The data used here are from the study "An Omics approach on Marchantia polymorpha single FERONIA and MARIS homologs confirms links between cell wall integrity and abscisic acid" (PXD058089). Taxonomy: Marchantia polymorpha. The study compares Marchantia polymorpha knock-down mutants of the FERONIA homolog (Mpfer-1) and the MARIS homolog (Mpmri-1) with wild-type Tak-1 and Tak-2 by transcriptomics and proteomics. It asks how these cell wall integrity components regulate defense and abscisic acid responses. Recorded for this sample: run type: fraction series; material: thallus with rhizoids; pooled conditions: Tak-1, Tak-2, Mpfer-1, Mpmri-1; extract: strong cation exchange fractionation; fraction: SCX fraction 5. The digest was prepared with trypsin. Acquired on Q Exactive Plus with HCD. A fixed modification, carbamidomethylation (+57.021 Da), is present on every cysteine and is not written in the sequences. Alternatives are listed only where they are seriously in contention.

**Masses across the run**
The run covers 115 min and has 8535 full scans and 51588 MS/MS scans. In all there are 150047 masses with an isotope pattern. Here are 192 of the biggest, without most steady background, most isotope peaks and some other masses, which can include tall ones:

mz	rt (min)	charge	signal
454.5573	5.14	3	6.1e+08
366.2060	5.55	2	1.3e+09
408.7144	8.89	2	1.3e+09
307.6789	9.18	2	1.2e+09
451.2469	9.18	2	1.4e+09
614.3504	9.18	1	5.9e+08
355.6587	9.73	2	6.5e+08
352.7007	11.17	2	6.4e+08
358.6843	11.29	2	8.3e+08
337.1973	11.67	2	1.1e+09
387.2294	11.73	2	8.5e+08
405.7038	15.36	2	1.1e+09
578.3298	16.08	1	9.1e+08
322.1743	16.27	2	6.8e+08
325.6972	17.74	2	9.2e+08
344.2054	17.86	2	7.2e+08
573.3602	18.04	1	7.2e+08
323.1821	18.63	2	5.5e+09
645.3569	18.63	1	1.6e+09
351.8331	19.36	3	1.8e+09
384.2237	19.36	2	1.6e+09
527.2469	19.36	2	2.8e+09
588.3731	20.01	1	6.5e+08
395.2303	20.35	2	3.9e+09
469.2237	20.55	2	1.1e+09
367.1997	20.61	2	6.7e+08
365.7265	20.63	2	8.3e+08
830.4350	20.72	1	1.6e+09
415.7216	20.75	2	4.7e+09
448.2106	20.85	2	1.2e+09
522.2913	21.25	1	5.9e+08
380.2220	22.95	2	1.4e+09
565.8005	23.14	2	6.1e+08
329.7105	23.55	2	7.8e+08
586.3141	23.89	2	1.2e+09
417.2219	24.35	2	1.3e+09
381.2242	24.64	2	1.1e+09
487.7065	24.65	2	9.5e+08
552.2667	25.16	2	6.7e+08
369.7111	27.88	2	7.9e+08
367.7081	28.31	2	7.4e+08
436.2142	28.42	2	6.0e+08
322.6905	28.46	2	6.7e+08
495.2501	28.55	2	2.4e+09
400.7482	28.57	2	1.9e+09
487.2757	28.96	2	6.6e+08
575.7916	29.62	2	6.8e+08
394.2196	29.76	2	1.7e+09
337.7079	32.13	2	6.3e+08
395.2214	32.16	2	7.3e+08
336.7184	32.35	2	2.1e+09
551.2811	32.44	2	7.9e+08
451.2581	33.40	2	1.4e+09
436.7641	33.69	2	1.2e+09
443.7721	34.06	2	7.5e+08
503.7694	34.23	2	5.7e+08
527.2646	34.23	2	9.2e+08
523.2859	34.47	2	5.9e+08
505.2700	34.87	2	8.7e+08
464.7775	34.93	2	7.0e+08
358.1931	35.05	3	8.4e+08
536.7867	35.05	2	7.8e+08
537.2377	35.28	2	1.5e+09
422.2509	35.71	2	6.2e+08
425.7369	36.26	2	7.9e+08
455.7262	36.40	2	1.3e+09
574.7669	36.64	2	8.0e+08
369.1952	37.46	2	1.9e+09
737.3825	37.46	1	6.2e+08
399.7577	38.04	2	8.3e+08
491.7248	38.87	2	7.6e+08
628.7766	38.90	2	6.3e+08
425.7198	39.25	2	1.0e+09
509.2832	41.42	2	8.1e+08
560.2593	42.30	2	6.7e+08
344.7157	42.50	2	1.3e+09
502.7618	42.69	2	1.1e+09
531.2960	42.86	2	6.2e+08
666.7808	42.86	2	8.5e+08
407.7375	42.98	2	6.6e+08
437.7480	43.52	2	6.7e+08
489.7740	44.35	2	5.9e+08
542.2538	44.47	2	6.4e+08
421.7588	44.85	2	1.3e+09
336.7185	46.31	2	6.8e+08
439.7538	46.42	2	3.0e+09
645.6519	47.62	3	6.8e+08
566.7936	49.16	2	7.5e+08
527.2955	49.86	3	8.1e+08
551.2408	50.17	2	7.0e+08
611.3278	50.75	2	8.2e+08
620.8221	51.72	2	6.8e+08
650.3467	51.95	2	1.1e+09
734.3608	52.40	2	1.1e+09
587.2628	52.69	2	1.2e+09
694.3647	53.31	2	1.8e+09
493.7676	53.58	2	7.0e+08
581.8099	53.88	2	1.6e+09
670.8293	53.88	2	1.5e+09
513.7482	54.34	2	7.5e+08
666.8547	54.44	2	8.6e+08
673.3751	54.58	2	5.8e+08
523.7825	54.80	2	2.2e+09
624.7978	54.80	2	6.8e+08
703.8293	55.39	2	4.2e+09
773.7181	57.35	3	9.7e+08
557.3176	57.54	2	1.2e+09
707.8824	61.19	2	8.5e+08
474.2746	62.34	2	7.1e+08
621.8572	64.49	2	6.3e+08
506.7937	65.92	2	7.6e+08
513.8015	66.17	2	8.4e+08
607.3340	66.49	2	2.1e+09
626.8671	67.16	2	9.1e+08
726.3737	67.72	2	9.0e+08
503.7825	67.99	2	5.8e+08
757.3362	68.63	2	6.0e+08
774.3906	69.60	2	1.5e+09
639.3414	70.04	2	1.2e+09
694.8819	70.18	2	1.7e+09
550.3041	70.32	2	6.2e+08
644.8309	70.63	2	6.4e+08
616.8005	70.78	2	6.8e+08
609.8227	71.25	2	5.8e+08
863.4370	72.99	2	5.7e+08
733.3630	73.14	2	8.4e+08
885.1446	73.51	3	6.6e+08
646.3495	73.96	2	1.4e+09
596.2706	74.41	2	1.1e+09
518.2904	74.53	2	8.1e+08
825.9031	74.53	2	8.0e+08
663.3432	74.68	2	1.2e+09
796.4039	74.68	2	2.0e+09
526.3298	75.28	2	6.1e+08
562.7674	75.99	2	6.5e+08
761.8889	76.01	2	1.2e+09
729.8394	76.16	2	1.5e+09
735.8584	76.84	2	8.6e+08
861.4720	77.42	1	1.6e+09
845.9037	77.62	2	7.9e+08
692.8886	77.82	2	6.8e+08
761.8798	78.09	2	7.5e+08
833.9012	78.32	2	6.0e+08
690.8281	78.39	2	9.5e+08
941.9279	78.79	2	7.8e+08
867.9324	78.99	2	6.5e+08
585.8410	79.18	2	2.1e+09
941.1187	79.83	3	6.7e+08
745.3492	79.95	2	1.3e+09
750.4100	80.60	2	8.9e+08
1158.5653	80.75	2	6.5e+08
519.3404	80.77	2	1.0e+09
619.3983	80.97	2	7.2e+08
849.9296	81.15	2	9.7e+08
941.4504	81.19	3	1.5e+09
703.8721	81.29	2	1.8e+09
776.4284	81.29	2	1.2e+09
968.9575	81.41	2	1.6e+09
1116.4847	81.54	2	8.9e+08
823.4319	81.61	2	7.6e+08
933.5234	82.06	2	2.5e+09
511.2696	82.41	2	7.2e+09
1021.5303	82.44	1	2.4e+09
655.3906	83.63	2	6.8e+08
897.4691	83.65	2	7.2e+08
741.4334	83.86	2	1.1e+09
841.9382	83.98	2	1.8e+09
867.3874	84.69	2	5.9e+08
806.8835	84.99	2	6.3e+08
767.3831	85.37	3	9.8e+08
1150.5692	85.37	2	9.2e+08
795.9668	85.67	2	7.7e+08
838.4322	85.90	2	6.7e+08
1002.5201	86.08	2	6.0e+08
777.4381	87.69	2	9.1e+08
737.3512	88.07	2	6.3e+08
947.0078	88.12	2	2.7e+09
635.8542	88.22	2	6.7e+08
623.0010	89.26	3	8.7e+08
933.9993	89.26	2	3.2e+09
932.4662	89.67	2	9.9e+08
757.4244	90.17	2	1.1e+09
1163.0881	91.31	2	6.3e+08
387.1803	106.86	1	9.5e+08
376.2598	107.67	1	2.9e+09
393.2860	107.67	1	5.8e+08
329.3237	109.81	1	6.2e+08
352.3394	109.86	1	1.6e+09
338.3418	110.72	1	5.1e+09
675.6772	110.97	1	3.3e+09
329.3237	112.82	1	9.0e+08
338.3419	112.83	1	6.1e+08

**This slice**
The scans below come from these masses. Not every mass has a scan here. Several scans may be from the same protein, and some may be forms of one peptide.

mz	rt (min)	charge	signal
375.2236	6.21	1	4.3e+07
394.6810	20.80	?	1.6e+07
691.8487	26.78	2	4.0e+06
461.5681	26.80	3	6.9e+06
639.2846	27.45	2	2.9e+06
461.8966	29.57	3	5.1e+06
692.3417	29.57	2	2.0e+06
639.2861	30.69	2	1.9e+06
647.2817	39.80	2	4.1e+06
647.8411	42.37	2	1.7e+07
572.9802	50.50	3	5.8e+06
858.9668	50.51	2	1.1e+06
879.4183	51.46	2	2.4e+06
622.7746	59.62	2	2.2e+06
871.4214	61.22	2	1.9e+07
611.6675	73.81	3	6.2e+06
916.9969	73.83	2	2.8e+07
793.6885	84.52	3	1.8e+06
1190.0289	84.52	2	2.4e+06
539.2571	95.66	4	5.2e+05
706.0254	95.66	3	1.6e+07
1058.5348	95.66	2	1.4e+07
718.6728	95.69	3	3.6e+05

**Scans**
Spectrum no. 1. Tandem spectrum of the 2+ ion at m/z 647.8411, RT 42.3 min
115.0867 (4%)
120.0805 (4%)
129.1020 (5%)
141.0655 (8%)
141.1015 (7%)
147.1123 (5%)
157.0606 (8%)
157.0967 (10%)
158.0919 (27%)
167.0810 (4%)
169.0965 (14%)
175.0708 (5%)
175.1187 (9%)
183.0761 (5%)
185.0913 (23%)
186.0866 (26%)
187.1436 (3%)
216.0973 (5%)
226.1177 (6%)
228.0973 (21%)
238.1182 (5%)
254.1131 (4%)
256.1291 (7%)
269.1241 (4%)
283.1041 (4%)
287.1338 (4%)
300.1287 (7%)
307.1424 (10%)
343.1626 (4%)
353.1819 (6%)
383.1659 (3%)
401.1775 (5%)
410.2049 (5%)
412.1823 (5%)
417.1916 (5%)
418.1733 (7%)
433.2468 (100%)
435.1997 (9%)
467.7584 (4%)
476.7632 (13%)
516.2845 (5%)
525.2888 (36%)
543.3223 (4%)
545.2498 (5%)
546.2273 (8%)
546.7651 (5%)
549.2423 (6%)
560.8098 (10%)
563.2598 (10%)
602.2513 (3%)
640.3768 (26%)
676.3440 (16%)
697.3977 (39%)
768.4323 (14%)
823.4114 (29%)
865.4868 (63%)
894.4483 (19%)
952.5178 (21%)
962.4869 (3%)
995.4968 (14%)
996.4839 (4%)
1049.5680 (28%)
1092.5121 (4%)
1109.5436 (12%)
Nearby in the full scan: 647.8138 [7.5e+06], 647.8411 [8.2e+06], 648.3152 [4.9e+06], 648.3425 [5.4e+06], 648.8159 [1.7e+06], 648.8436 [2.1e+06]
Fragment assignments: 141.1015 = internal AP-CO, 157.0606 = b2-H2O, 157.0967 = internal PS-CO, 158.0919 = y1-NH3, 167.0810 = internal PS-H2O, 169.0965 = internal AP, 175.0708 = b2, 175.1187 = y1, 185.0913 = internal PS, 226.1177 = internal PAG, 228.0973 = b3-H2O, 238.1182 = internal SAP-H2O, 256.1291 = internal SAP, 343.1626 = b4, 353.1819 = internal APSP, 410.2049 = internal PSPAG, 412.1823 = b5-H2O, 433.2468 = y9^2, 467.7584 = y10-H2O^2, 476.7632 = y10^2, 516.2845 = y11-H2O^2, 525.2888 = y11^2, 543.3223 = y5, 560.8098 = y12^2, 640.3768 = y6, 697.3977 = y7, 768.4323 = y8, 865.4868 = y9, 952.5178 = y10, 1049.5680 = y11
Possible identities:
1. SSAPSPAGPPSALR (confidence 99%)
Protein: MI domain-containing protein (MARPO_0154s0021, A0A2R6W4L9)

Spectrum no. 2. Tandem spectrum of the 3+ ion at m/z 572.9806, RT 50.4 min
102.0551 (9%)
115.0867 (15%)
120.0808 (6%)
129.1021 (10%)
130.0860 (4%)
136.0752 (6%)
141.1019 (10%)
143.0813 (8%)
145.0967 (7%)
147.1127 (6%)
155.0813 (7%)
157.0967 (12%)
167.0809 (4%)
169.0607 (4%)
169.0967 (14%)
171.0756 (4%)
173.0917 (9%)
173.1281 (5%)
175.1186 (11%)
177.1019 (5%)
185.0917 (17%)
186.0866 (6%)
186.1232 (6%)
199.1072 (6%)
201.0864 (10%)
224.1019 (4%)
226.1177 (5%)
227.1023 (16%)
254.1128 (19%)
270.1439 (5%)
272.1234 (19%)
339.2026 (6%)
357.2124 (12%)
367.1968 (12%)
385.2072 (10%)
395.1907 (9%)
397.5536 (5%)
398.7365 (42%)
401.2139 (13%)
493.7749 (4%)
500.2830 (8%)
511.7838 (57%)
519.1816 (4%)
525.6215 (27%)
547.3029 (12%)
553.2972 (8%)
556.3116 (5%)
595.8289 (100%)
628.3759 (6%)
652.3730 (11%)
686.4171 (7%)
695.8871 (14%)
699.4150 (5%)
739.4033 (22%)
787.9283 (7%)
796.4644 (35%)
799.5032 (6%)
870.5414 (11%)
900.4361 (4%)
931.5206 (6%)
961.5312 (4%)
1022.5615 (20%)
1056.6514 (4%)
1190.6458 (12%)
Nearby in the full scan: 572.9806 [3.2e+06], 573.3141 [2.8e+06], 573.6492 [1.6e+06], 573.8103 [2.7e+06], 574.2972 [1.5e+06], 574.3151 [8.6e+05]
Fragment assignments: 102.0551 = immonium E, 115.0867 = a2, 141.1019 = internal AP-CO, 143.0813 = b2, 157.0967 = internal PS-CO, 167.0809 = internal PS-H2O, 169.0967 = internal AP, 175.1186 = y1, 185.0917 = internal PS, 199.1072 = internal PE-CO, 227.1023 = internal PE, 254.1128 = internal PSS-H2O, 272.1234 = internal PSS, 385.2072 = internal PSSL, 395.1907 = internal PAPE, 398.7365 = y7^2, 401.2139 = y3, 500.2830 = y4, 511.7838 = y9^2, 525.6215 = y15^3, 547.3029 = y10^2, 553.2972 = internal PSSLPA, 595.8289 = y11^2, 628.3759 = y5, 652.3730 = y12^2, 695.8871 = y13^2, 699.4150 = y6, 739.4033 = y14^2, 787.9283 = y15^2, 796.4644 = y7, 1022.5615 = y9, 1190.6458 = y11
Possible identities:
1. AAPSSLPAPEPAKVPER (confidence 99%)
Protein: MI domain-containing protein (MARPO_0154s0021, A0A2R6W4L9)

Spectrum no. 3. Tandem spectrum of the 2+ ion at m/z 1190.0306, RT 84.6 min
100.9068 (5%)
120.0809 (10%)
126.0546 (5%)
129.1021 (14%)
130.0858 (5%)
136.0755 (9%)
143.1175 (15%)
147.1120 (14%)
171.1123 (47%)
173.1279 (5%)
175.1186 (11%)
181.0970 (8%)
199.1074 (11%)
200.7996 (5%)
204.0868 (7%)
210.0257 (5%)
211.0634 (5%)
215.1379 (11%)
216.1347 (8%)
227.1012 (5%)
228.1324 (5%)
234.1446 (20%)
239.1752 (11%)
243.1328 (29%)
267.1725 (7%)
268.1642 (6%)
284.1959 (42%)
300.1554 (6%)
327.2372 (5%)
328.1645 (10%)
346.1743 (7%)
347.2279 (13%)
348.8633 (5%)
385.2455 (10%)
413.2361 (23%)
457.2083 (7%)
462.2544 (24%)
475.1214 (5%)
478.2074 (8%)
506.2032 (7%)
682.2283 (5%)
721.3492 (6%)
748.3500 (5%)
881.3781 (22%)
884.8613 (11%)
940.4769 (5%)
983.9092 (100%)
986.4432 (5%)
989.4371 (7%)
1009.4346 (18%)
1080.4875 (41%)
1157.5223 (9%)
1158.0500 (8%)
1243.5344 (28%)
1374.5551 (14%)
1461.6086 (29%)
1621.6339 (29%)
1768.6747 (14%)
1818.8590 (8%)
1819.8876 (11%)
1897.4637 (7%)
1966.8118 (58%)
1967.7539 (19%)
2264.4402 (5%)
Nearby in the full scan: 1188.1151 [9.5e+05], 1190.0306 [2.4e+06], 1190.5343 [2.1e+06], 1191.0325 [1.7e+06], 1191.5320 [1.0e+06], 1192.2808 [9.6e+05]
Fragment assignments: 120.0809 = immonium F, 129.1021 = y1-H2O, 130.0858 = y1-NH3, 136.0755 = immonium Y, 143.1175 = a2, 147.1120 = y1, 171.1123 = b2, 181.0970 = internal PT-H2O, 199.1074 = internal PT, 215.1379 = internal LE-CO, 216.1347 = y2-H2O, 227.1012 = internal EP, 234.1446 = y2, 243.1328 = internal LE, 284.1959 = b3, 328.1645 = internal PTF-H2O, 346.1743 = internal PTF, 347.2279 = y3, 385.2455 = a4, 413.2361 = b4, 462.2544 = y4, 506.2032 = internal PTFC, 721.3492 = y6, 881.3781 = y7, 884.8613 = y14^2, 983.9092 = y16^2, 1009.4346 = y8, 1080.4875 = y9, 1243.5344 = y10, 1461.6086 = y12, 1621.6339 = y13, 1966.8118 = y16
Possible identities:
1. AVLEPTFCSMYAQCCVDLSK (confidence 99%)
Protein: MI domain-containing protein (MARPO_0154s0021, A0A2R6W4L9)

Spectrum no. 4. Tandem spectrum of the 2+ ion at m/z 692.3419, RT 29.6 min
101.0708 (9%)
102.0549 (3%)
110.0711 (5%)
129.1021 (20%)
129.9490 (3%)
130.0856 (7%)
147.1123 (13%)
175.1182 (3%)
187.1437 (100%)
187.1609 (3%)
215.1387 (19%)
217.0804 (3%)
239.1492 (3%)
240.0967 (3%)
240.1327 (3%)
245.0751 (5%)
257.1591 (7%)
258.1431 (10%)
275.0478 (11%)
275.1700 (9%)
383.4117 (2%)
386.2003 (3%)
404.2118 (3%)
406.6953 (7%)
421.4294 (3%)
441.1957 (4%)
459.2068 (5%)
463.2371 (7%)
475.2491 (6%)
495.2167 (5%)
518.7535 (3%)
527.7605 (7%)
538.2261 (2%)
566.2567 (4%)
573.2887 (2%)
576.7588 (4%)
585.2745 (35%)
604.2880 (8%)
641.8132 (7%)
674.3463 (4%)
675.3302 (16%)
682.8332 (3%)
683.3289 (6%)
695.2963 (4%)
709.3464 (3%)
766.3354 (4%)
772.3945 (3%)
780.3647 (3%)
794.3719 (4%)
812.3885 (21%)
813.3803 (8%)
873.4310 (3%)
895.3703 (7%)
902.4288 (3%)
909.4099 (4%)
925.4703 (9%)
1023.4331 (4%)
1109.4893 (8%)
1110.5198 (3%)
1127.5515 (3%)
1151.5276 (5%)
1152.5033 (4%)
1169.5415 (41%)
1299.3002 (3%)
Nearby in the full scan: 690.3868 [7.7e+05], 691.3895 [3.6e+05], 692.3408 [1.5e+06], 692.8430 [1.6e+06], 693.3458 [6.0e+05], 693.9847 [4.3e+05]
Fragment assignments: 101.0708 = immonium Q, 102.0549 = immonium E, 110.0711 = immonium H, 129.1021 = y1-H2O, 130.0856 = y1-NH3, 147.1123 = y1, 187.1437 = a2, 215.1387 = b2, 217.0804 = internal N[+0.9840]E-CO, 245.0751 = internal N[+0.9840]E, 257.1591 = y2-H2O, 258.1431 = y2-NH3, 275.1700 = y2, 386.2003 = y3-H2O, 404.2118 = y3, 406.6953 = y7^2, 441.1957 = b4-H2O, 459.2068 = b4, 463.2371 = y8^2, 475.2491 = y4, 495.2167 = internal N[+0.9840]EIH, 518.7535 = y9-H2O^2, 527.7605 = y9^2, 576.7588 = y10-NH3^2, 585.2745 = y10^2, 604.2880 = y5, 641.8132 = y11^2, 675.3302 = y6, 683.3289 = precursor-H2O^2, 709.3464 = b6, 794.3719 = y7-H2O, 812.3885 = y7, 925.4703 = y8, 1109.4893 = b10, 1151.5276 = y10-H2O, 1152.5033 = y10-NH3, 1169.5415 = y10
Possible identities:
1. TIN[+0.9840]EIHAEAEQK (confidence 98%)
Protein: MI domain-containing protein (MARPO_0154s0021, A0A2R6W4L9)

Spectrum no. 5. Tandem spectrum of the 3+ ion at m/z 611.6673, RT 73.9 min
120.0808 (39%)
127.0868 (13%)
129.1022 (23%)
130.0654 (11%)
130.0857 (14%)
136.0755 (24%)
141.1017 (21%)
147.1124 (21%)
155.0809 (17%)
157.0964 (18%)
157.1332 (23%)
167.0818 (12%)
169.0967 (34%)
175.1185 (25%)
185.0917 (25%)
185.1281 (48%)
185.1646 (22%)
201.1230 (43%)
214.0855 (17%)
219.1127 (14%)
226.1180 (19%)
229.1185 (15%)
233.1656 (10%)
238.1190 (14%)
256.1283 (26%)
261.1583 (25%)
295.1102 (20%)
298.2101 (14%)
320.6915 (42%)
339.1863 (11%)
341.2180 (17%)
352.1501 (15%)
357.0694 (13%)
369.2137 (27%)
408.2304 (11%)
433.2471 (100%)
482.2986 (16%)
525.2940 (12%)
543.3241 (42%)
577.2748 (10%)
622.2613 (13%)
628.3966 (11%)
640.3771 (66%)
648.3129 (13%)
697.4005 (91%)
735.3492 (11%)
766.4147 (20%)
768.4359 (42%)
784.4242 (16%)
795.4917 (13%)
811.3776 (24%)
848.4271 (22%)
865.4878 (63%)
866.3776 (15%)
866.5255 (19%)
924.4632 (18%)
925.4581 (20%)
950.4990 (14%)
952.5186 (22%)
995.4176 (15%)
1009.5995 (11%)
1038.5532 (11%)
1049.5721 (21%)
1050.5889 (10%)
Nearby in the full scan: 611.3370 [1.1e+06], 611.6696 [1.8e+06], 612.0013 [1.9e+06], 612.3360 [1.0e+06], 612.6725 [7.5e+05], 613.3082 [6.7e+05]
Compared with scan 1, this peptide measures about 538.31 Da heavier. The peaks in common include scan 1's y6, y7, y8, y9, y9^2, y10, y11 and y11^2.
Fragment assignments: 127.0868 = internal GP-CO, 141.1017 = internal AP-CO, 155.0809 = internal GP, 157.0964 = a2, 157.1332 = internal AL-CO, 167.0818 = b2-H2O, 169.0967 = internal AP, 175.1185 = y1, 185.0917 = b2, 185.1281 = internal AL, 226.1180 = internal PAG, 238.1190 = b3-H2O, 256.1283 = b3, 298.2101 = internal ALL, 320.6915 = y6^2, 341.2180 = a4, 369.2137 = b4, 433.2471 = y9^2, 482.2986 = b5, 525.2940 = y11^2, 543.3241 = y5, 640.3771 = y6, 697.4005 = y7, 766.4147 = b9-H2O, 768.4359 = y8, 784.4242 = b9, 865.4878 = y9, 950.4990 = b11-H2O, 952.5186 = y10, 1049.5721 = y11
Possible identities:
1. PSALLGSSAPSPAGPPSALR (confidence 99%)
Protein: MI domain-containing protein (MARPO_0154s0021, A0A2R6W4L9)

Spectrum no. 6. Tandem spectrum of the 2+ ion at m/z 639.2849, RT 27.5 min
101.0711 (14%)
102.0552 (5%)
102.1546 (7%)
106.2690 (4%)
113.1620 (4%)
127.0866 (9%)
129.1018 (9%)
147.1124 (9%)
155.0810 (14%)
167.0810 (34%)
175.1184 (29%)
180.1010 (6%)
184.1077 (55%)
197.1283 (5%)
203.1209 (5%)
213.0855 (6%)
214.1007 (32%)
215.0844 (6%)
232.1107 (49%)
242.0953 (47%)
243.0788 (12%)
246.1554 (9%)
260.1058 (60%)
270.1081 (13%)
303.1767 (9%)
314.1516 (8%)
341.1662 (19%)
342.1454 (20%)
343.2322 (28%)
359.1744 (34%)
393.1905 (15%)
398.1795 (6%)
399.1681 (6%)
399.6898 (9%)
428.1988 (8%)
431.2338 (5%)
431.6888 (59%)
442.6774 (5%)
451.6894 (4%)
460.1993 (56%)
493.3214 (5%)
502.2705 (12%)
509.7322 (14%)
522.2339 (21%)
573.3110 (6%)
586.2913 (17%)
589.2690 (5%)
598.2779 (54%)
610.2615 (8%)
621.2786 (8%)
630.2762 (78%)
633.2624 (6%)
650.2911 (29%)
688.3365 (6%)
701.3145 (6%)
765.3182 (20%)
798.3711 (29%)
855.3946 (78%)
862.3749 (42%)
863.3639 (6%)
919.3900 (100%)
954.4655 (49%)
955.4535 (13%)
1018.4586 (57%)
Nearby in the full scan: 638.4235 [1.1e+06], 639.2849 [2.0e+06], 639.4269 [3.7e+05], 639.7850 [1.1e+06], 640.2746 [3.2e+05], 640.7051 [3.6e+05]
Fragment assignments: 101.0711 = a1, 102.0552 = immonium E, 127.0866 = internal GP-CO, 155.0810 = internal GP, 175.1184 = y1, 213.0855 = internal PD, 232.1107 = a2, 242.0953 = b2-H2O, 243.0788 = b2-NH3, 246.1554 = y2, 260.1058 = b2, 270.1081 = internal GPD, 341.1662 = b3-H2O, 342.1454 = b3-NH3, 359.1744 = b3, 393.1905 = y3, 399.1681 = b4-NH3, 399.6898 = y7-CH4SO^2, 428.1988 = y8-CH4SO^2, 431.6888 = y7^2, 451.6894 = y8-NH3^2, 460.1993 = y8^2, 509.7322 = y9^2, 522.2339 = y4, 586.2913 = y5-CH4SO, 610.2615 = b6-H2O, 630.2762 = precursor-H2O^2, 633.2624 = y5-NH3, 650.2911 = y5, 701.3145 = y6-CH4SO, 765.3182 = y6, 798.3711 = y7-CH4SO, 855.3946 = y8-CH4SO, 862.3749 = y7, 919.3900 = y8, 954.4655 = y9-CH4SO, 1018.4586 = y9
Possible identities:
1. QMVGPDQEM[+15.9949]AR (confidence 99%)
Protein: MI domain-containing protein (MARPO_0154s0021, A0A2R6W4L9)

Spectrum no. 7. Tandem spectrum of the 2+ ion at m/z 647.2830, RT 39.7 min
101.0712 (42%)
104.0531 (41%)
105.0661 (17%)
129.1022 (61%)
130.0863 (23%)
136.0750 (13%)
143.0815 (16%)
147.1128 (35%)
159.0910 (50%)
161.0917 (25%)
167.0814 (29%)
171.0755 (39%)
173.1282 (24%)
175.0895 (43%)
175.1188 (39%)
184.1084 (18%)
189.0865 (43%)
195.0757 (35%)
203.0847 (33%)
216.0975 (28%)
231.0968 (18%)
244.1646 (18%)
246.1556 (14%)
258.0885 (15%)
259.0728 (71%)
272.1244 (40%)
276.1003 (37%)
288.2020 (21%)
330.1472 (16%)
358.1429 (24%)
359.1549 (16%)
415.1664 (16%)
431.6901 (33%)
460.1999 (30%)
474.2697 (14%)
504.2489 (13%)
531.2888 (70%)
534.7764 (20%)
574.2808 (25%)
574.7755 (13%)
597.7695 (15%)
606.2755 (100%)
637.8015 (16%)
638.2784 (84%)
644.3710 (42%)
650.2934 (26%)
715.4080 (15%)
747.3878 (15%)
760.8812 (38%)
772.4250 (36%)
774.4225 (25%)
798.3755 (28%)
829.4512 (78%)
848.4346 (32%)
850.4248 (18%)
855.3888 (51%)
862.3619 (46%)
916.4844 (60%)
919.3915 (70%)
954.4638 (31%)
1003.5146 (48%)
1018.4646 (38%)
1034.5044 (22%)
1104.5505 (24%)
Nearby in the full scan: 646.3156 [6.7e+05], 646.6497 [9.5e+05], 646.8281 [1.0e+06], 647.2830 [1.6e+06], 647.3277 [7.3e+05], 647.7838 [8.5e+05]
Against scan 6, the neutral mass is about 16.00 Da heavier. Recurring here: that scan's y1, y2, y5, y7, y7^2, y8, y8^2 and y9. Shifted by that mass: that scan's b2 to 276.1003.
Fragment assignments: 101.0712 = a1, 104.0531 = immonium M, 175.1188 = y1, 246.1556 = y2, 258.0885 = b2-H2O, 259.0728 = b2-NH3, 276.1003 = b2, 358.1429 = b3-NH3, 415.1664 = b4-NH3, 431.6901 = y7^2, 460.1999 = y8^2, 638.2784 = precursor-H2O^2, 650.2934 = y5, 798.3755 = y7-CH4SO, 855.3888 = y8-CH4SO, 862.3619 = y7, 919.3915 = y8, 954.4638 = y9-CH4SO, 1018.4646 = y9
Possible identities:
1. QM[+15.9949]VGPDQEM[+15.9949]AR (confidence 99%)
Protein: MI domain-containing protein (MARPO_0154s0021, A0A2R6W4L9)

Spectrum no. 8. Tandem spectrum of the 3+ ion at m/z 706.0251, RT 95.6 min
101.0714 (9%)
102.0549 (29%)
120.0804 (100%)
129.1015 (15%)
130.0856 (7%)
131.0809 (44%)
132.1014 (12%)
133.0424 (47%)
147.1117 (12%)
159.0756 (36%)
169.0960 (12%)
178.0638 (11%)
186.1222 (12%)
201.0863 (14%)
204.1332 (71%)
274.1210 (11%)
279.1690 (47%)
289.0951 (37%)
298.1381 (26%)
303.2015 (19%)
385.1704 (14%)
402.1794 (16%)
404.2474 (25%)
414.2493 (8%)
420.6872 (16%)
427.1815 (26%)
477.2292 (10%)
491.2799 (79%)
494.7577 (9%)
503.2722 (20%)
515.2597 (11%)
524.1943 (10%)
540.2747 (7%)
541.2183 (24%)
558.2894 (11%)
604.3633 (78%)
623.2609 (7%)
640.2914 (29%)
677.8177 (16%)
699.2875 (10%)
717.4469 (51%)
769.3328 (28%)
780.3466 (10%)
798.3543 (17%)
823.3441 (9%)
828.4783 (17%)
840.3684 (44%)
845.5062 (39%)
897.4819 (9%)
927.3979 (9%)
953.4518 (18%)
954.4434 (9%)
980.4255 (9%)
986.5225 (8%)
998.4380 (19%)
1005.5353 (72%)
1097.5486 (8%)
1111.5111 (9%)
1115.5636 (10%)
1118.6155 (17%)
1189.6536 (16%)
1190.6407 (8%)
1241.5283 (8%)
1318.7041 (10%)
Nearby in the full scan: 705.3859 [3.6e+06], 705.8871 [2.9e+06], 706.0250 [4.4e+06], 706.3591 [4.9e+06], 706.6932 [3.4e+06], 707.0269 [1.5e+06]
Fragment assignments: 101.0714 = immonium Q, 102.0549 = immonium E, 129.1015 = y1-H2O, 130.0856 = y1-NH3, 131.0809 = a2, 133.0424 = immonium C(cam), 147.1117 = y1, 159.0756 = b2, 169.0960 = internal AP, 186.1222 = y2-H2O, 201.0863 = internal AE, 204.1332 = y2, 274.1210 = internal LC, 289.0951 = internal CQ, 298.1381 = internal PAE, 303.2015 = y3, 402.1794 = internal LCQ, 404.2474 = y4, 414.2493 = y8-H2O^2, 427.1815 = internal PAEE, 491.2799 = y5, 494.7577 = y9-NH3^2, 503.2722 = y9^2, 515.2597 = internal LCQL, 541.2183 = internal PAEEN, 604.3633 = y6, 640.2914 = internal PAEENV, 699.2875 = b7, 717.4469 = y7, 780.3466 = b8-H2O, 798.3543 = b8, 828.4783 = y8-NH3, 845.5062 = y8, 927.3979 = b9, 980.4255 = b10-H2O, 998.4380 = b10, 1005.5353 = y9, 1111.5111 = b11, 1118.6155 = y10, 1189.6536 = y11, 1318.7041 = y12
Possible identities:
1. SAPAEENVEALCQLLSTVGK (confidence 99%)
Protein: MI domain-containing protein (MARPO_0154s0021, A0A2R6W4L9)

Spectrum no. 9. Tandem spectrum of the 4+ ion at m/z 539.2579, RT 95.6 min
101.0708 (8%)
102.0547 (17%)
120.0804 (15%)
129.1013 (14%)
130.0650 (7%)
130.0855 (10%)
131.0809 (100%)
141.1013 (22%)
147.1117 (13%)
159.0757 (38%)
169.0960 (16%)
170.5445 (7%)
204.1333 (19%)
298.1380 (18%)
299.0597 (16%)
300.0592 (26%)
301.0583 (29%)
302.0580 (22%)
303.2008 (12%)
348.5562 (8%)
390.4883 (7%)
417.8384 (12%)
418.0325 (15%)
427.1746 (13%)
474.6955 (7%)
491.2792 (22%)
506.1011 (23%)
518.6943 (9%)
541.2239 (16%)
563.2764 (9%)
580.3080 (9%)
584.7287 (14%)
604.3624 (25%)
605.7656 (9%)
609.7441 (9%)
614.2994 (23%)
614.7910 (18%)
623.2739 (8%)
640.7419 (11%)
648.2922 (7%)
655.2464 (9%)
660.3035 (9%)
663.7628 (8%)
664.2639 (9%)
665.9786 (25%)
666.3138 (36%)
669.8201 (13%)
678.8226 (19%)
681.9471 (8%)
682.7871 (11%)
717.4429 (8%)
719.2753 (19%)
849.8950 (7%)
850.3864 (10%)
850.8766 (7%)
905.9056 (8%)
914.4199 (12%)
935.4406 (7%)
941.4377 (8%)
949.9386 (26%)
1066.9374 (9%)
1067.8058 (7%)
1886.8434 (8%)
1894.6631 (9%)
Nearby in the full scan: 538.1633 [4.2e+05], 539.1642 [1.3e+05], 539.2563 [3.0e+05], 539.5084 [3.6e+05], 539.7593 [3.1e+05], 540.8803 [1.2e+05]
Relative to scan 8, the neutral mass is about 37.95 Da heavier. The peaks in common include that scan's b2, y1, y2, y3, y5, y6 and y7.
Fragment assignments: 101.0708 = immonium Q, 102.0547 = immonium E, 129.1013 = y1-H2O, 130.0855 = y1-NH3, 131.0809 = a2, 147.1117 = y1, 159.0757 = b2, 204.1333 = y2, 298.1380 = internal PAE, 303.2008 = y3, 491.2792 = y5, 541.2239 = internal PAEEN, 604.3624 = y6, 669.8201 = y12-H2O^2, 678.8226 = y12^2, 717.4429 = y7, 849.8950 = y15^2, 905.9056 = y16-NH3^2, 914.4199 = y16^2, 949.9386 = y17^2
Possible identities:
1. SAPAEENVEALCQLLSTVGK with a calcium ion in place of two protons (+37.947 Da) (unlocalised) (confidence 90%)
Protein: MI domain-containing protein (MARPO_0154s0021, A0A2R6W4L9)

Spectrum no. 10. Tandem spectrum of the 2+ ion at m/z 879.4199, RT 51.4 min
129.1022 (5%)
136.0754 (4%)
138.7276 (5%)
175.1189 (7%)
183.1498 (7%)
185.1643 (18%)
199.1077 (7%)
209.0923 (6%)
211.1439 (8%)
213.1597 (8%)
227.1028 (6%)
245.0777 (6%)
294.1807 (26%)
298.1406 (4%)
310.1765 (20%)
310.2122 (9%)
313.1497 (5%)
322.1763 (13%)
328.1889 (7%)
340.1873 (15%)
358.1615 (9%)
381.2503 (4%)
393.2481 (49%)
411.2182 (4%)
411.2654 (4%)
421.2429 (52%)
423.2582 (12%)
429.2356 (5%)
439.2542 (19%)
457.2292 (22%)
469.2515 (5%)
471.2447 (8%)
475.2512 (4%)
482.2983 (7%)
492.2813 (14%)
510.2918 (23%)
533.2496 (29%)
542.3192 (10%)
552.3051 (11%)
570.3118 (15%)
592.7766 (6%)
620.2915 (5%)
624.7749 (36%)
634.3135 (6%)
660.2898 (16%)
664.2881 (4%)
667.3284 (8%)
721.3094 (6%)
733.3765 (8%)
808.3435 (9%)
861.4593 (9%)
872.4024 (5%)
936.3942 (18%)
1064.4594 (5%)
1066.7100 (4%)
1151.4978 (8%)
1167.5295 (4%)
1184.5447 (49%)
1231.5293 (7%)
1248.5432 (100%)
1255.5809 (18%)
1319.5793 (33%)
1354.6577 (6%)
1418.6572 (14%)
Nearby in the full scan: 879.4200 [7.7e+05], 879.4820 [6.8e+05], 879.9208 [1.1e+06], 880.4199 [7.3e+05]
Fragment assignments: 175.1189 = y1, 183.1498 = internal PI-CO, 185.1643 = internal IV-CO, 199.1077 = a2, 209.0923 = b2-H2O, 211.1439 = internal PI, 213.1597 = internal IV, 227.1028 = b2, 310.2122 = internal PIV, 313.1497 = internal PSQ, 322.1763 = b3-H2O, 340.1873 = b3, 381.2503 = internal PIVA, 421.2429 = b4-H2O, 439.2542 = b4, 469.2515 = y4-CH4SO, 482.2983 = a5, 492.2813 = b5-H2O, 510.2918 = b5, 533.2496 = y4, 592.7766 = y12-CH4SO^2, 624.7749 = y12^2, 660.2898 = y13^2, 664.2881 = y5, 721.3094 = y6, 808.3435 = y7, 872.4024 = y9-CH4SO, 936.3942 = y9, 1064.4594 = y10, 1151.4978 = y11, 1184.5447 = y12-CH4SO, 1231.5293 = y12-NH3, 1248.5432 = y12, 1255.5809 = y13-CH4SO, 1319.5793 = y13, 1354.6577 = y14-CH4SO, 1418.6572 = y14
Possible identities:
1. EPIVAPSQGASGMPM[+15.9949]NR (confidence 98%)
Protein: MI domain-containing protein (MARPO_0154s0021, A0A2R6W4L9)

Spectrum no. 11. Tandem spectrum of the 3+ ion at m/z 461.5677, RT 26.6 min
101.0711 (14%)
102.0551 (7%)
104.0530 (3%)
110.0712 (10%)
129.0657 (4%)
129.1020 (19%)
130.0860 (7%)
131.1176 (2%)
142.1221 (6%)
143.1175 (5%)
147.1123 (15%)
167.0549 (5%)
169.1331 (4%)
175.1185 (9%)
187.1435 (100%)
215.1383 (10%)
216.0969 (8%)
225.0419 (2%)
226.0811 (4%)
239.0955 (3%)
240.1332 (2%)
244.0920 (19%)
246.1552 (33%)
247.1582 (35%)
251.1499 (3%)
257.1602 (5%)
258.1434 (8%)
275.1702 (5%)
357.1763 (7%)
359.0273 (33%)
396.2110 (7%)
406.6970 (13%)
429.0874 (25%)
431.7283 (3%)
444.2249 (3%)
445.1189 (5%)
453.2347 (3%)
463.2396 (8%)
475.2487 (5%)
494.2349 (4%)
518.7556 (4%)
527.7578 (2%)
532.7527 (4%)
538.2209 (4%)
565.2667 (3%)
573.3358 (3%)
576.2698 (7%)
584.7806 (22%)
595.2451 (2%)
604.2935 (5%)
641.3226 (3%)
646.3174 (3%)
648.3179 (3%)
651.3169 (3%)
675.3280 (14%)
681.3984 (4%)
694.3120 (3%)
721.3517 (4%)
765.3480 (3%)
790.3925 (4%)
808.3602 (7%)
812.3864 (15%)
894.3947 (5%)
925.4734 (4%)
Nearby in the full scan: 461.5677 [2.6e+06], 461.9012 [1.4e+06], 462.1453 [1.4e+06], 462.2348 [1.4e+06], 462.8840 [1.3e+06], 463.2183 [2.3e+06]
Against scan 4, the neutral mass is about 0.99 Da lighter. Shared peaks include that scan's y4, y5, y6, y7, y7^2, y8, y8^2 and y9^2. Shifted by that mass, divided by the ion's charge: that scan's y10^2 to 584.7806, y11^2 to 641.3226.
Fragment assignments: 101.0711 = immonium Q, 102.0551 = immonium E, 110.0712 = immonium H, 129.1020 = y1-H2O, 130.0860 = y1-NH3, 147.1123 = y1, 187.1435 = a2, 215.1383 = b2, 216.0969 = internal NE-CO, 226.0811 = internal NE-H2O, 244.0920 = internal NE, 251.1499 = internal IH, 257.1602 = y2-H2O, 258.1434 = y2-NH3, 275.1702 = y2, 357.1763 = internal INE, 406.6970 = y7^2, 463.2396 = y8^2, 475.2487 = y4, 494.2349 = internal NEIH, 518.7556 = y9-H2O^2, 527.7578 = y9^2, 576.2698 = y10-NH3^2, 584.7806 = y10^2, 604.2935 = y5, 641.3226 = y11^2, 675.3280 = y6, 812.3864 = y7, 925.4734 = y8
Possible identities:
1. TINEIHAEAEQK (confidence 99%)
Protein: MI domain-containing protein (MARPO_0154s0021, A0A2R6W4L9)

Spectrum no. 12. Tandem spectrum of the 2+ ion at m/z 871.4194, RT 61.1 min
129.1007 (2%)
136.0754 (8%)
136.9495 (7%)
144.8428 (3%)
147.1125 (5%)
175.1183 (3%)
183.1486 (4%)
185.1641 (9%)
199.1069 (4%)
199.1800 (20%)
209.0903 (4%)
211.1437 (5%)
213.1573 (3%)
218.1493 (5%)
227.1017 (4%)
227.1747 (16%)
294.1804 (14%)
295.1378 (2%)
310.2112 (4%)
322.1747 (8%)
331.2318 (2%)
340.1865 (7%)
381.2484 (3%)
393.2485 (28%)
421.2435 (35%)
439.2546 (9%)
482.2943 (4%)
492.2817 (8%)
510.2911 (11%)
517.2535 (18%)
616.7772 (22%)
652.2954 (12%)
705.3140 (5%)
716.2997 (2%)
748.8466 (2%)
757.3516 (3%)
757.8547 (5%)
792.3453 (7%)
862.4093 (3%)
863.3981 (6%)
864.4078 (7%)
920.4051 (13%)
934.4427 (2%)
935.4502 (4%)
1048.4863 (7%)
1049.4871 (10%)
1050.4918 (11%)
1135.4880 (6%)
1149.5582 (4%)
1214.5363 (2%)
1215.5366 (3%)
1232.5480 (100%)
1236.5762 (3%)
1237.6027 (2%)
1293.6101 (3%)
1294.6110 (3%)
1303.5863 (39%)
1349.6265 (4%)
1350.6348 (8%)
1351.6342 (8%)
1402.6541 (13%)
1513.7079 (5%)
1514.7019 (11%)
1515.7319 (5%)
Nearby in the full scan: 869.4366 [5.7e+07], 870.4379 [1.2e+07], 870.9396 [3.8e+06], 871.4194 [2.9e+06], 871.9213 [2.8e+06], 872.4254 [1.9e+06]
Compared with scan 10, the neutral mass is about 16.00 Da lighter. The peaks in common include scan 10's b2, b3, b4, b5 and y1. Moved by the same mass: that scan's y4 to 517.2535, y6 to 705.3140, y7 to 792.3453, y9 to 920.4051, y11 to 1135.4880.
Fragment assignments: 175.1183 = y1, 183.1486 = internal PI-CO, 185.1641 = internal IV-CO, 199.1069 = a2, 209.0903 = b2-H2O, 211.1437 = internal PI, 213.1573 = internal IV, 227.1017 = b2, 310.2112 = internal PIV, 322.1747 = b3-H2O, 340.1865 = b3, 381.2484 = internal PIVA, 421.2435 = b4-H2O, 439.2546 = b4, 482.2943 = a5, 492.2817 = b5-H2O, 510.2911 = b5, 517.2535 = y4, 616.7772 = y12^2, 652.2954 = y13^2, 705.3140 = y6, 792.3453 = y7, 862.4093 = precursor-H2O^2, 920.4051 = y9, 1135.4880 = y11, 1214.5363 = y12-H2O, 1215.5366 = y12-H2O isotope, 1232.5480 = y12, 1303.5863 = y13, 1402.6541 = y14, 1515.7319 = y15
Possible identities:
1. EPIVAPSQGASGMPMNR (confidence 99%)
Protein: MI domain-containing protein (MARPO_0154s0021, A0A2R6W4L9)

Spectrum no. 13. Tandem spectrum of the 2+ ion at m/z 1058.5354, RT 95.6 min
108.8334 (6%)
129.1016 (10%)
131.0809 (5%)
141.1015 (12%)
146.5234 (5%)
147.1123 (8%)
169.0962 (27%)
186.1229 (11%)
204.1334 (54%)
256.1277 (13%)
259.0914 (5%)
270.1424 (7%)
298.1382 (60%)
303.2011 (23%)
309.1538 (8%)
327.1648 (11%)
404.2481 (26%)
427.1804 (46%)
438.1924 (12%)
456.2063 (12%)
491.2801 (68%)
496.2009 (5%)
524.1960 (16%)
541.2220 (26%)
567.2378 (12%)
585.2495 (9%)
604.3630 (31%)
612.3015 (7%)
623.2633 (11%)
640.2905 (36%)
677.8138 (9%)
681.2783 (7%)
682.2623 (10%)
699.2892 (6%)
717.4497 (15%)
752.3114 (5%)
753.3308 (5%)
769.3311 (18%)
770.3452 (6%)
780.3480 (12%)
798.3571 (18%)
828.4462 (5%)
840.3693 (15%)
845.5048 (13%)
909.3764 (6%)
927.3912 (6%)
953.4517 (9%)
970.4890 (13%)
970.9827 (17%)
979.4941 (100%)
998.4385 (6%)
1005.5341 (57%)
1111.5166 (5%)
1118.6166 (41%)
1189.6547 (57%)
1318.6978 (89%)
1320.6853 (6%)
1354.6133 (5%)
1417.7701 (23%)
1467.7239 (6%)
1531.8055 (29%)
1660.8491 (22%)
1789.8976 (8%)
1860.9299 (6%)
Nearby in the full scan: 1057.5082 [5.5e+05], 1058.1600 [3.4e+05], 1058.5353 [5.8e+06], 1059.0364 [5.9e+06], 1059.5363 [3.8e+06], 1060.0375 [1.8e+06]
The same neutral mass as scan 8, in a different charge state and at about the same time. Recurring here: scan 8's y5, y6, y7, y8, y9, y10, y11 and y12.
Fragment assignments: 129.1016 = y1-H2O, 131.0809 = a2, 141.1015 = internal AP-CO, 147.1123 = y1, 169.0962 = internal AP, 186.1229 = y2-H2O, 204.1334 = y2, 256.1277 = b3, 259.0914 = internal EE, 298.1382 = internal PAE, 303.2011 = y3, 309.1538 = b4-H2O, 327.1648 = b4, 404.2481 = y4, 427.1804 = internal PAEE, 438.1924 = b5-H2O, 456.2063 = b5, 491.2801 = y5, 541.2220 = internal PAEEN, 567.2378 = b6-H2O, 585.2495 = b6, 604.3630 = y6, 640.2905 = internal PAEENV, 681.2783 = b7-H2O, 682.2623 = b7-NH3, 699.2892 = b7, 717.4497 = y7, 780.3480 = b8-H2O, 798.3571 = b8, 845.5048 = y8, 970.4890 = y18-H2O^2, 970.9827 = y18-NH3^2, 979.4941 = y18^2, 998.4385 = b10, 1005.5341 = y9, 1111.5166 = b11, 1118.6166 = y10, 1189.6547 = y11, 1318.6978 = y12, 1417.7701 = y13, 1531.8055 = y14, 1660.8491 = y15, 1789.8976 = y16, 1860.9299 = y17
Possible identities:
1. SAPAEENVEALCQLLSTVGK (confidence 99%)
Protein: MI domain-containing protein (MARPO_0154s0021, A0A2R6W4L9)

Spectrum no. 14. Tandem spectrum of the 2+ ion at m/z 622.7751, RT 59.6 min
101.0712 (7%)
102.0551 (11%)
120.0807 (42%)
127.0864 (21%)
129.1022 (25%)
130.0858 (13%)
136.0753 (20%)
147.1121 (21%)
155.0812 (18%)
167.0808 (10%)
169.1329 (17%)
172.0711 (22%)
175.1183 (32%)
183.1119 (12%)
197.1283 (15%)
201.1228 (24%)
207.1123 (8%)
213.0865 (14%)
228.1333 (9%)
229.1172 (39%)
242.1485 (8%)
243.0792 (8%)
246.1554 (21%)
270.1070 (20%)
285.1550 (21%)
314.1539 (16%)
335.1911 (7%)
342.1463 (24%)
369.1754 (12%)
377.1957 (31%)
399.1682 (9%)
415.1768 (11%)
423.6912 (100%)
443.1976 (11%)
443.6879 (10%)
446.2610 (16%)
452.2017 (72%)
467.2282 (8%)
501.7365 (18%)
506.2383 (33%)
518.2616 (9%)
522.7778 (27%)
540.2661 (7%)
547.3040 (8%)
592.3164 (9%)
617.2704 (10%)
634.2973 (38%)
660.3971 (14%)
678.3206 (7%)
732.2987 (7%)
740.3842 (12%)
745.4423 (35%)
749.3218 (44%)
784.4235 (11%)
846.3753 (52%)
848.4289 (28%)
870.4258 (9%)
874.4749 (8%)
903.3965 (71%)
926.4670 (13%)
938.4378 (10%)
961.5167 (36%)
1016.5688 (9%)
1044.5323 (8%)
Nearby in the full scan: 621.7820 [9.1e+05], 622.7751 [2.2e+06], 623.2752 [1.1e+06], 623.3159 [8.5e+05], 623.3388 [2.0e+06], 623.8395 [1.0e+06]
Fragment assignments: 101.0712 = immonium Q, 102.0551 = immonium E, 127.0864 = internal GP-CO, 155.0812 = internal GP, 175.1183 = y1, 213.0865 = internal PD, 243.0792 = b2, 246.1554 = y2, 270.1070 = internal GPD, 314.1539 = a3, 342.1463 = b3, 369.1754 = internal VGPD, 377.1957 = y3, 399.1682 = b4, 415.1768 = y7-NH3^2, 423.6912 = y7^2, 443.1976 = y8-H2O^2, 443.6879 = y8-NH3^2, 452.2017 = y8^2, 501.7365 = y9^2, 506.2383 = y4, 617.2704 = y5-NH3, 634.2973 = y5, 732.2987 = y6-NH3, 749.3218 = y6, 846.3753 = y7, 903.3965 = y8
Possible identities:
1. [-17.0265]-QMVGPDQEMAR (confidence 99%)
Protein: MI domain-containing protein (MARPO_0154s0021, A0A2R6W4L9)
Looks chimeric with: NGLSEPISITSK/2 at m/z 623.34, with 147.1121 = y1, 172.0711 = b2, 285.1550 = b3, 335.1911 = y3, 745.4423 = y7, 961.5167 = y9

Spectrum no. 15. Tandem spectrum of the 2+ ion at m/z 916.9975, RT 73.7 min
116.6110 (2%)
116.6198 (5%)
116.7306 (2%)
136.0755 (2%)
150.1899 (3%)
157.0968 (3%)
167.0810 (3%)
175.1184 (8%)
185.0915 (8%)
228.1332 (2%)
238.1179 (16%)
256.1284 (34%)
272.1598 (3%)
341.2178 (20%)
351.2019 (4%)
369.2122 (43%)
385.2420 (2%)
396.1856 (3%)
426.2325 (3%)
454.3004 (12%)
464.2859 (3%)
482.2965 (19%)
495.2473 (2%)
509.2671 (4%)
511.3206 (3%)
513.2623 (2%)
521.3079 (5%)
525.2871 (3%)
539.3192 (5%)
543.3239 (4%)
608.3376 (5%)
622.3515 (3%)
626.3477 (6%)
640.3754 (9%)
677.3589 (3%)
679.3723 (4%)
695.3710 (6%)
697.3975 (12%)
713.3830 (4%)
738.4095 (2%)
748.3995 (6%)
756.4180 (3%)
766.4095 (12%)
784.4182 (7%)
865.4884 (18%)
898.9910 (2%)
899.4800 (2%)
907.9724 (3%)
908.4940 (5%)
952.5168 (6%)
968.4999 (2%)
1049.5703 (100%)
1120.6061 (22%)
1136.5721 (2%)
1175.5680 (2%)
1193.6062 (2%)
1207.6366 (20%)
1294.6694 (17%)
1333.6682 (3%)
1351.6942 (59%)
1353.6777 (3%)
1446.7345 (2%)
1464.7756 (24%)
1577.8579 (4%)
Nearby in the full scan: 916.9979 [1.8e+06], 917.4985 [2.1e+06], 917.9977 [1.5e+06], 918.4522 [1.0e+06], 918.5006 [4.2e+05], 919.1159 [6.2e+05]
The same neutral mass as scan 5, at another charge and at about the same time. Shared peaks include that scan's y1, y5, y6, y7, y9, y10, y11 and y11^2.
Fragment assignments: 157.0968 = a2, 167.0810 = b2-H2O, 175.1184 = y1, 185.0915 = b2, 228.1332 = a3, 238.1179 = b3-H2O, 256.1284 = b3, 272.1598 = internal SAL, 341.2178 = a4, 351.2019 = b4-H2O, 369.2122 = b4, 385.2420 = internal SALL, 454.3004 = a5, 464.2859 = b5-H2O, 482.2965 = b5, 511.3206 = a6, 521.3079 = b6-H2O, 525.2871 = y11^2, 539.3192 = b6, 543.3239 = y5, 608.3376 = b7-H2O, 626.3477 = b7, 640.3754 = y6, 695.3710 = b8-H2O, 697.3975 = y7, 713.3830 = b8, 756.4180 = a9, 766.4095 = b9-H2O, 784.4182 = b9, 865.4884 = y9, 952.5168 = y10, 968.4999 = b11, 1049.5703 = y11, 1120.6061 = y12, 1193.6062 = b14, 1207.6366 = y13, 1294.6694 = y14, 1351.6942 = y15, 1464.7756 = y16, 1577.8579 = y17
Possible identities:
1. PSALLGSSAPSPAGPPSALR (confidence 99%)
Protein: MI domain-containing protein (MARPO_0154s0021, A0A2R6W4L9)

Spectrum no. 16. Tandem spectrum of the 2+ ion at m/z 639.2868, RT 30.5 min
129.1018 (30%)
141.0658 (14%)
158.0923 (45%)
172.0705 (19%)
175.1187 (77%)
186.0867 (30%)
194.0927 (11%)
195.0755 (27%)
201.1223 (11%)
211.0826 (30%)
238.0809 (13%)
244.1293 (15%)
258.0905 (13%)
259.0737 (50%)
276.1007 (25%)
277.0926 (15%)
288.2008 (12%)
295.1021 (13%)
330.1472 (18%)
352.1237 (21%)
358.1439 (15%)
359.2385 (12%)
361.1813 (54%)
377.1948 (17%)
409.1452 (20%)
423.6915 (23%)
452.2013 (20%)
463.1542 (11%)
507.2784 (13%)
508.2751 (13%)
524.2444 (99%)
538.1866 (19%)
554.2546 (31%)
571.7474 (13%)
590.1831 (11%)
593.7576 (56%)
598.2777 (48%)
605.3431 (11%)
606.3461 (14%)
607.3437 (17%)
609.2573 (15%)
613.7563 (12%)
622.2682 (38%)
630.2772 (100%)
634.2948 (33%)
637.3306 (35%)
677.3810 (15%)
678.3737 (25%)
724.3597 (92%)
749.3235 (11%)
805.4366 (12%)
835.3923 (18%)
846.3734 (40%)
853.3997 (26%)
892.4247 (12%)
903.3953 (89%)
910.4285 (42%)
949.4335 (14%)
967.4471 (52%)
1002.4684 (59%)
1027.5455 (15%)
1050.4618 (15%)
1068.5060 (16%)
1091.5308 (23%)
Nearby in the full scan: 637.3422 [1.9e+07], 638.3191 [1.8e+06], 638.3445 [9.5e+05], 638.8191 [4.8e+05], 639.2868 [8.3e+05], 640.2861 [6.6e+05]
Against scan 7, the neutral mass is about 15.99 Da lighter. The peaks in common include that scan's b2 and y1. Shifted by that mass, divided by the ion's charge: that scan's y5 to 634.2948, y7 to 846.3734, y7^2 to 423.6915, y8 to 903.3953, y8^2 to 452.2013.
Fragment assignments: 158.0923 = y1-NH3, 175.1187 = y1, 258.0905 = b2-H2O, 259.0737 = b2-NH3, 276.1007 = b2, 358.1439 = b3-NH3, 377.1948 = y3, 423.6915 = y7^2, 452.2013 = y8^2, 630.2772 = precursor-H2O^2, 634.2948 = y5, 749.3235 = y6, 846.3734 = y7, 903.3953 = y8, 1002.4684 = y9
Possible identities:
1. QM[+15.9949]VGPDQEMAR (confidence 99%)
Protein: MI domain-containing protein (MARPO_0154s0021, A0A2R6W4L9)

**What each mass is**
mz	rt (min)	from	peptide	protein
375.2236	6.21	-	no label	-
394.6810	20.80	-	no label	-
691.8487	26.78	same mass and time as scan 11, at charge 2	TINEIHAEAEQK	MI domain-containing protein (A0A2R6W4L9)
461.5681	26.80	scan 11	TINEIHAEAEQK	MI domain-containing protein (A0A2R6W4L9)
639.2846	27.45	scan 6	QMVGPDQEM[+15.9949]AR	MI domain-containing protein (A0A2R6W4L9)
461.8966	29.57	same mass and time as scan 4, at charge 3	TIN[+0.9840]EIHAEAEQK	MI domain-containing protein (A0A2R6W4L9)
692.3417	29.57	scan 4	TIN[+0.9840]EIHAEAEQK	MI domain-containing protein (A0A2R6W4L9)
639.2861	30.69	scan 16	QM[+15.9949]VGPDQEMAR	MI domain-containing protein (A0A2R6W4L9)
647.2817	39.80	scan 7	QM[+15.9949]VGPDQEM[+15.9949]AR	MI domain-containing protein (A0A2R6W4L9)
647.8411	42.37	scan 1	SSAPSPAGPPSALR	MI domain-containing protein (A0A2R6W4L9)
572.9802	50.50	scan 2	AAPSSLPAPEPAKVPER	MI domain-containing protein (A0A2R6W4L9)
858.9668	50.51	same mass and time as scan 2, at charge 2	AAPSSLPAPEPAKVPER	MI domain-containing protein (A0A2R6W4L9)
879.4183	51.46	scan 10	EPIVAPSQGASGMPM[+15.9949]NR	MI domain-containing protein (A0A2R6W4L9)
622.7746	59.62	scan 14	[-17.0265]-QMVGPDQEMAR	MI domain-containing protein (A0A2R6W4L9)
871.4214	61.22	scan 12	EPIVAPSQGASGMPMNR	MI domain-containing protein (A0A2R6W4L9)
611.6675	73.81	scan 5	PSALLGSSAPSPAGPPSALR	MI domain-containing protein (A0A2R6W4L9)
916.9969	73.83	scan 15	PSALLGSSAPSPAGPPSALR	MI domain-containing protein (A0A2R6W4L9)
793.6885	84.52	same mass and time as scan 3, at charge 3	AVLEPTFCSMYAQCCVDLSK	MI domain-containing protein (A0A2R6W4L9)
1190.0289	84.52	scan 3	AVLEPTFCSMYAQCCVDLSK	MI domain-containing protein (A0A2R6W4L9)
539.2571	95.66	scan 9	SAPAEENVEALCQLLSTVGK plus a calcium ion in place of two protons (+37.947 Da), site not determined	MI domain-containing protein (A0A2R6W4L9)
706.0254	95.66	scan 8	SAPAEENVEALCQLLSTVGK	MI domain-containing protein (A0A2R6W4L9)
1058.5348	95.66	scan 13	SAPAEENVEALCQLLSTVGK	MI domain-containing protein (A0A2R6W4L9)
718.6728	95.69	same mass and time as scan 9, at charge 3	SAPAEENVEALCQLLSTVGK with a calcium ion in place of two protons (+37.947 Da) (unlocalised)	MI domain-containing protein (A0A2R6W4L9)

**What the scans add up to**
- Scans 1, 2, 3, 4, 5, 6, 7, 8, 9, 10, 11, 12, 13, 14, 15 and 16: 8 peptides of MI domain-containing protein (MARPO_0154s0021, A0A2R6W4L9). These scans cover residues 290-309, 350-360, 406-425, 483-494, 569-585, 614-633 and 645-661 of its 868 residues.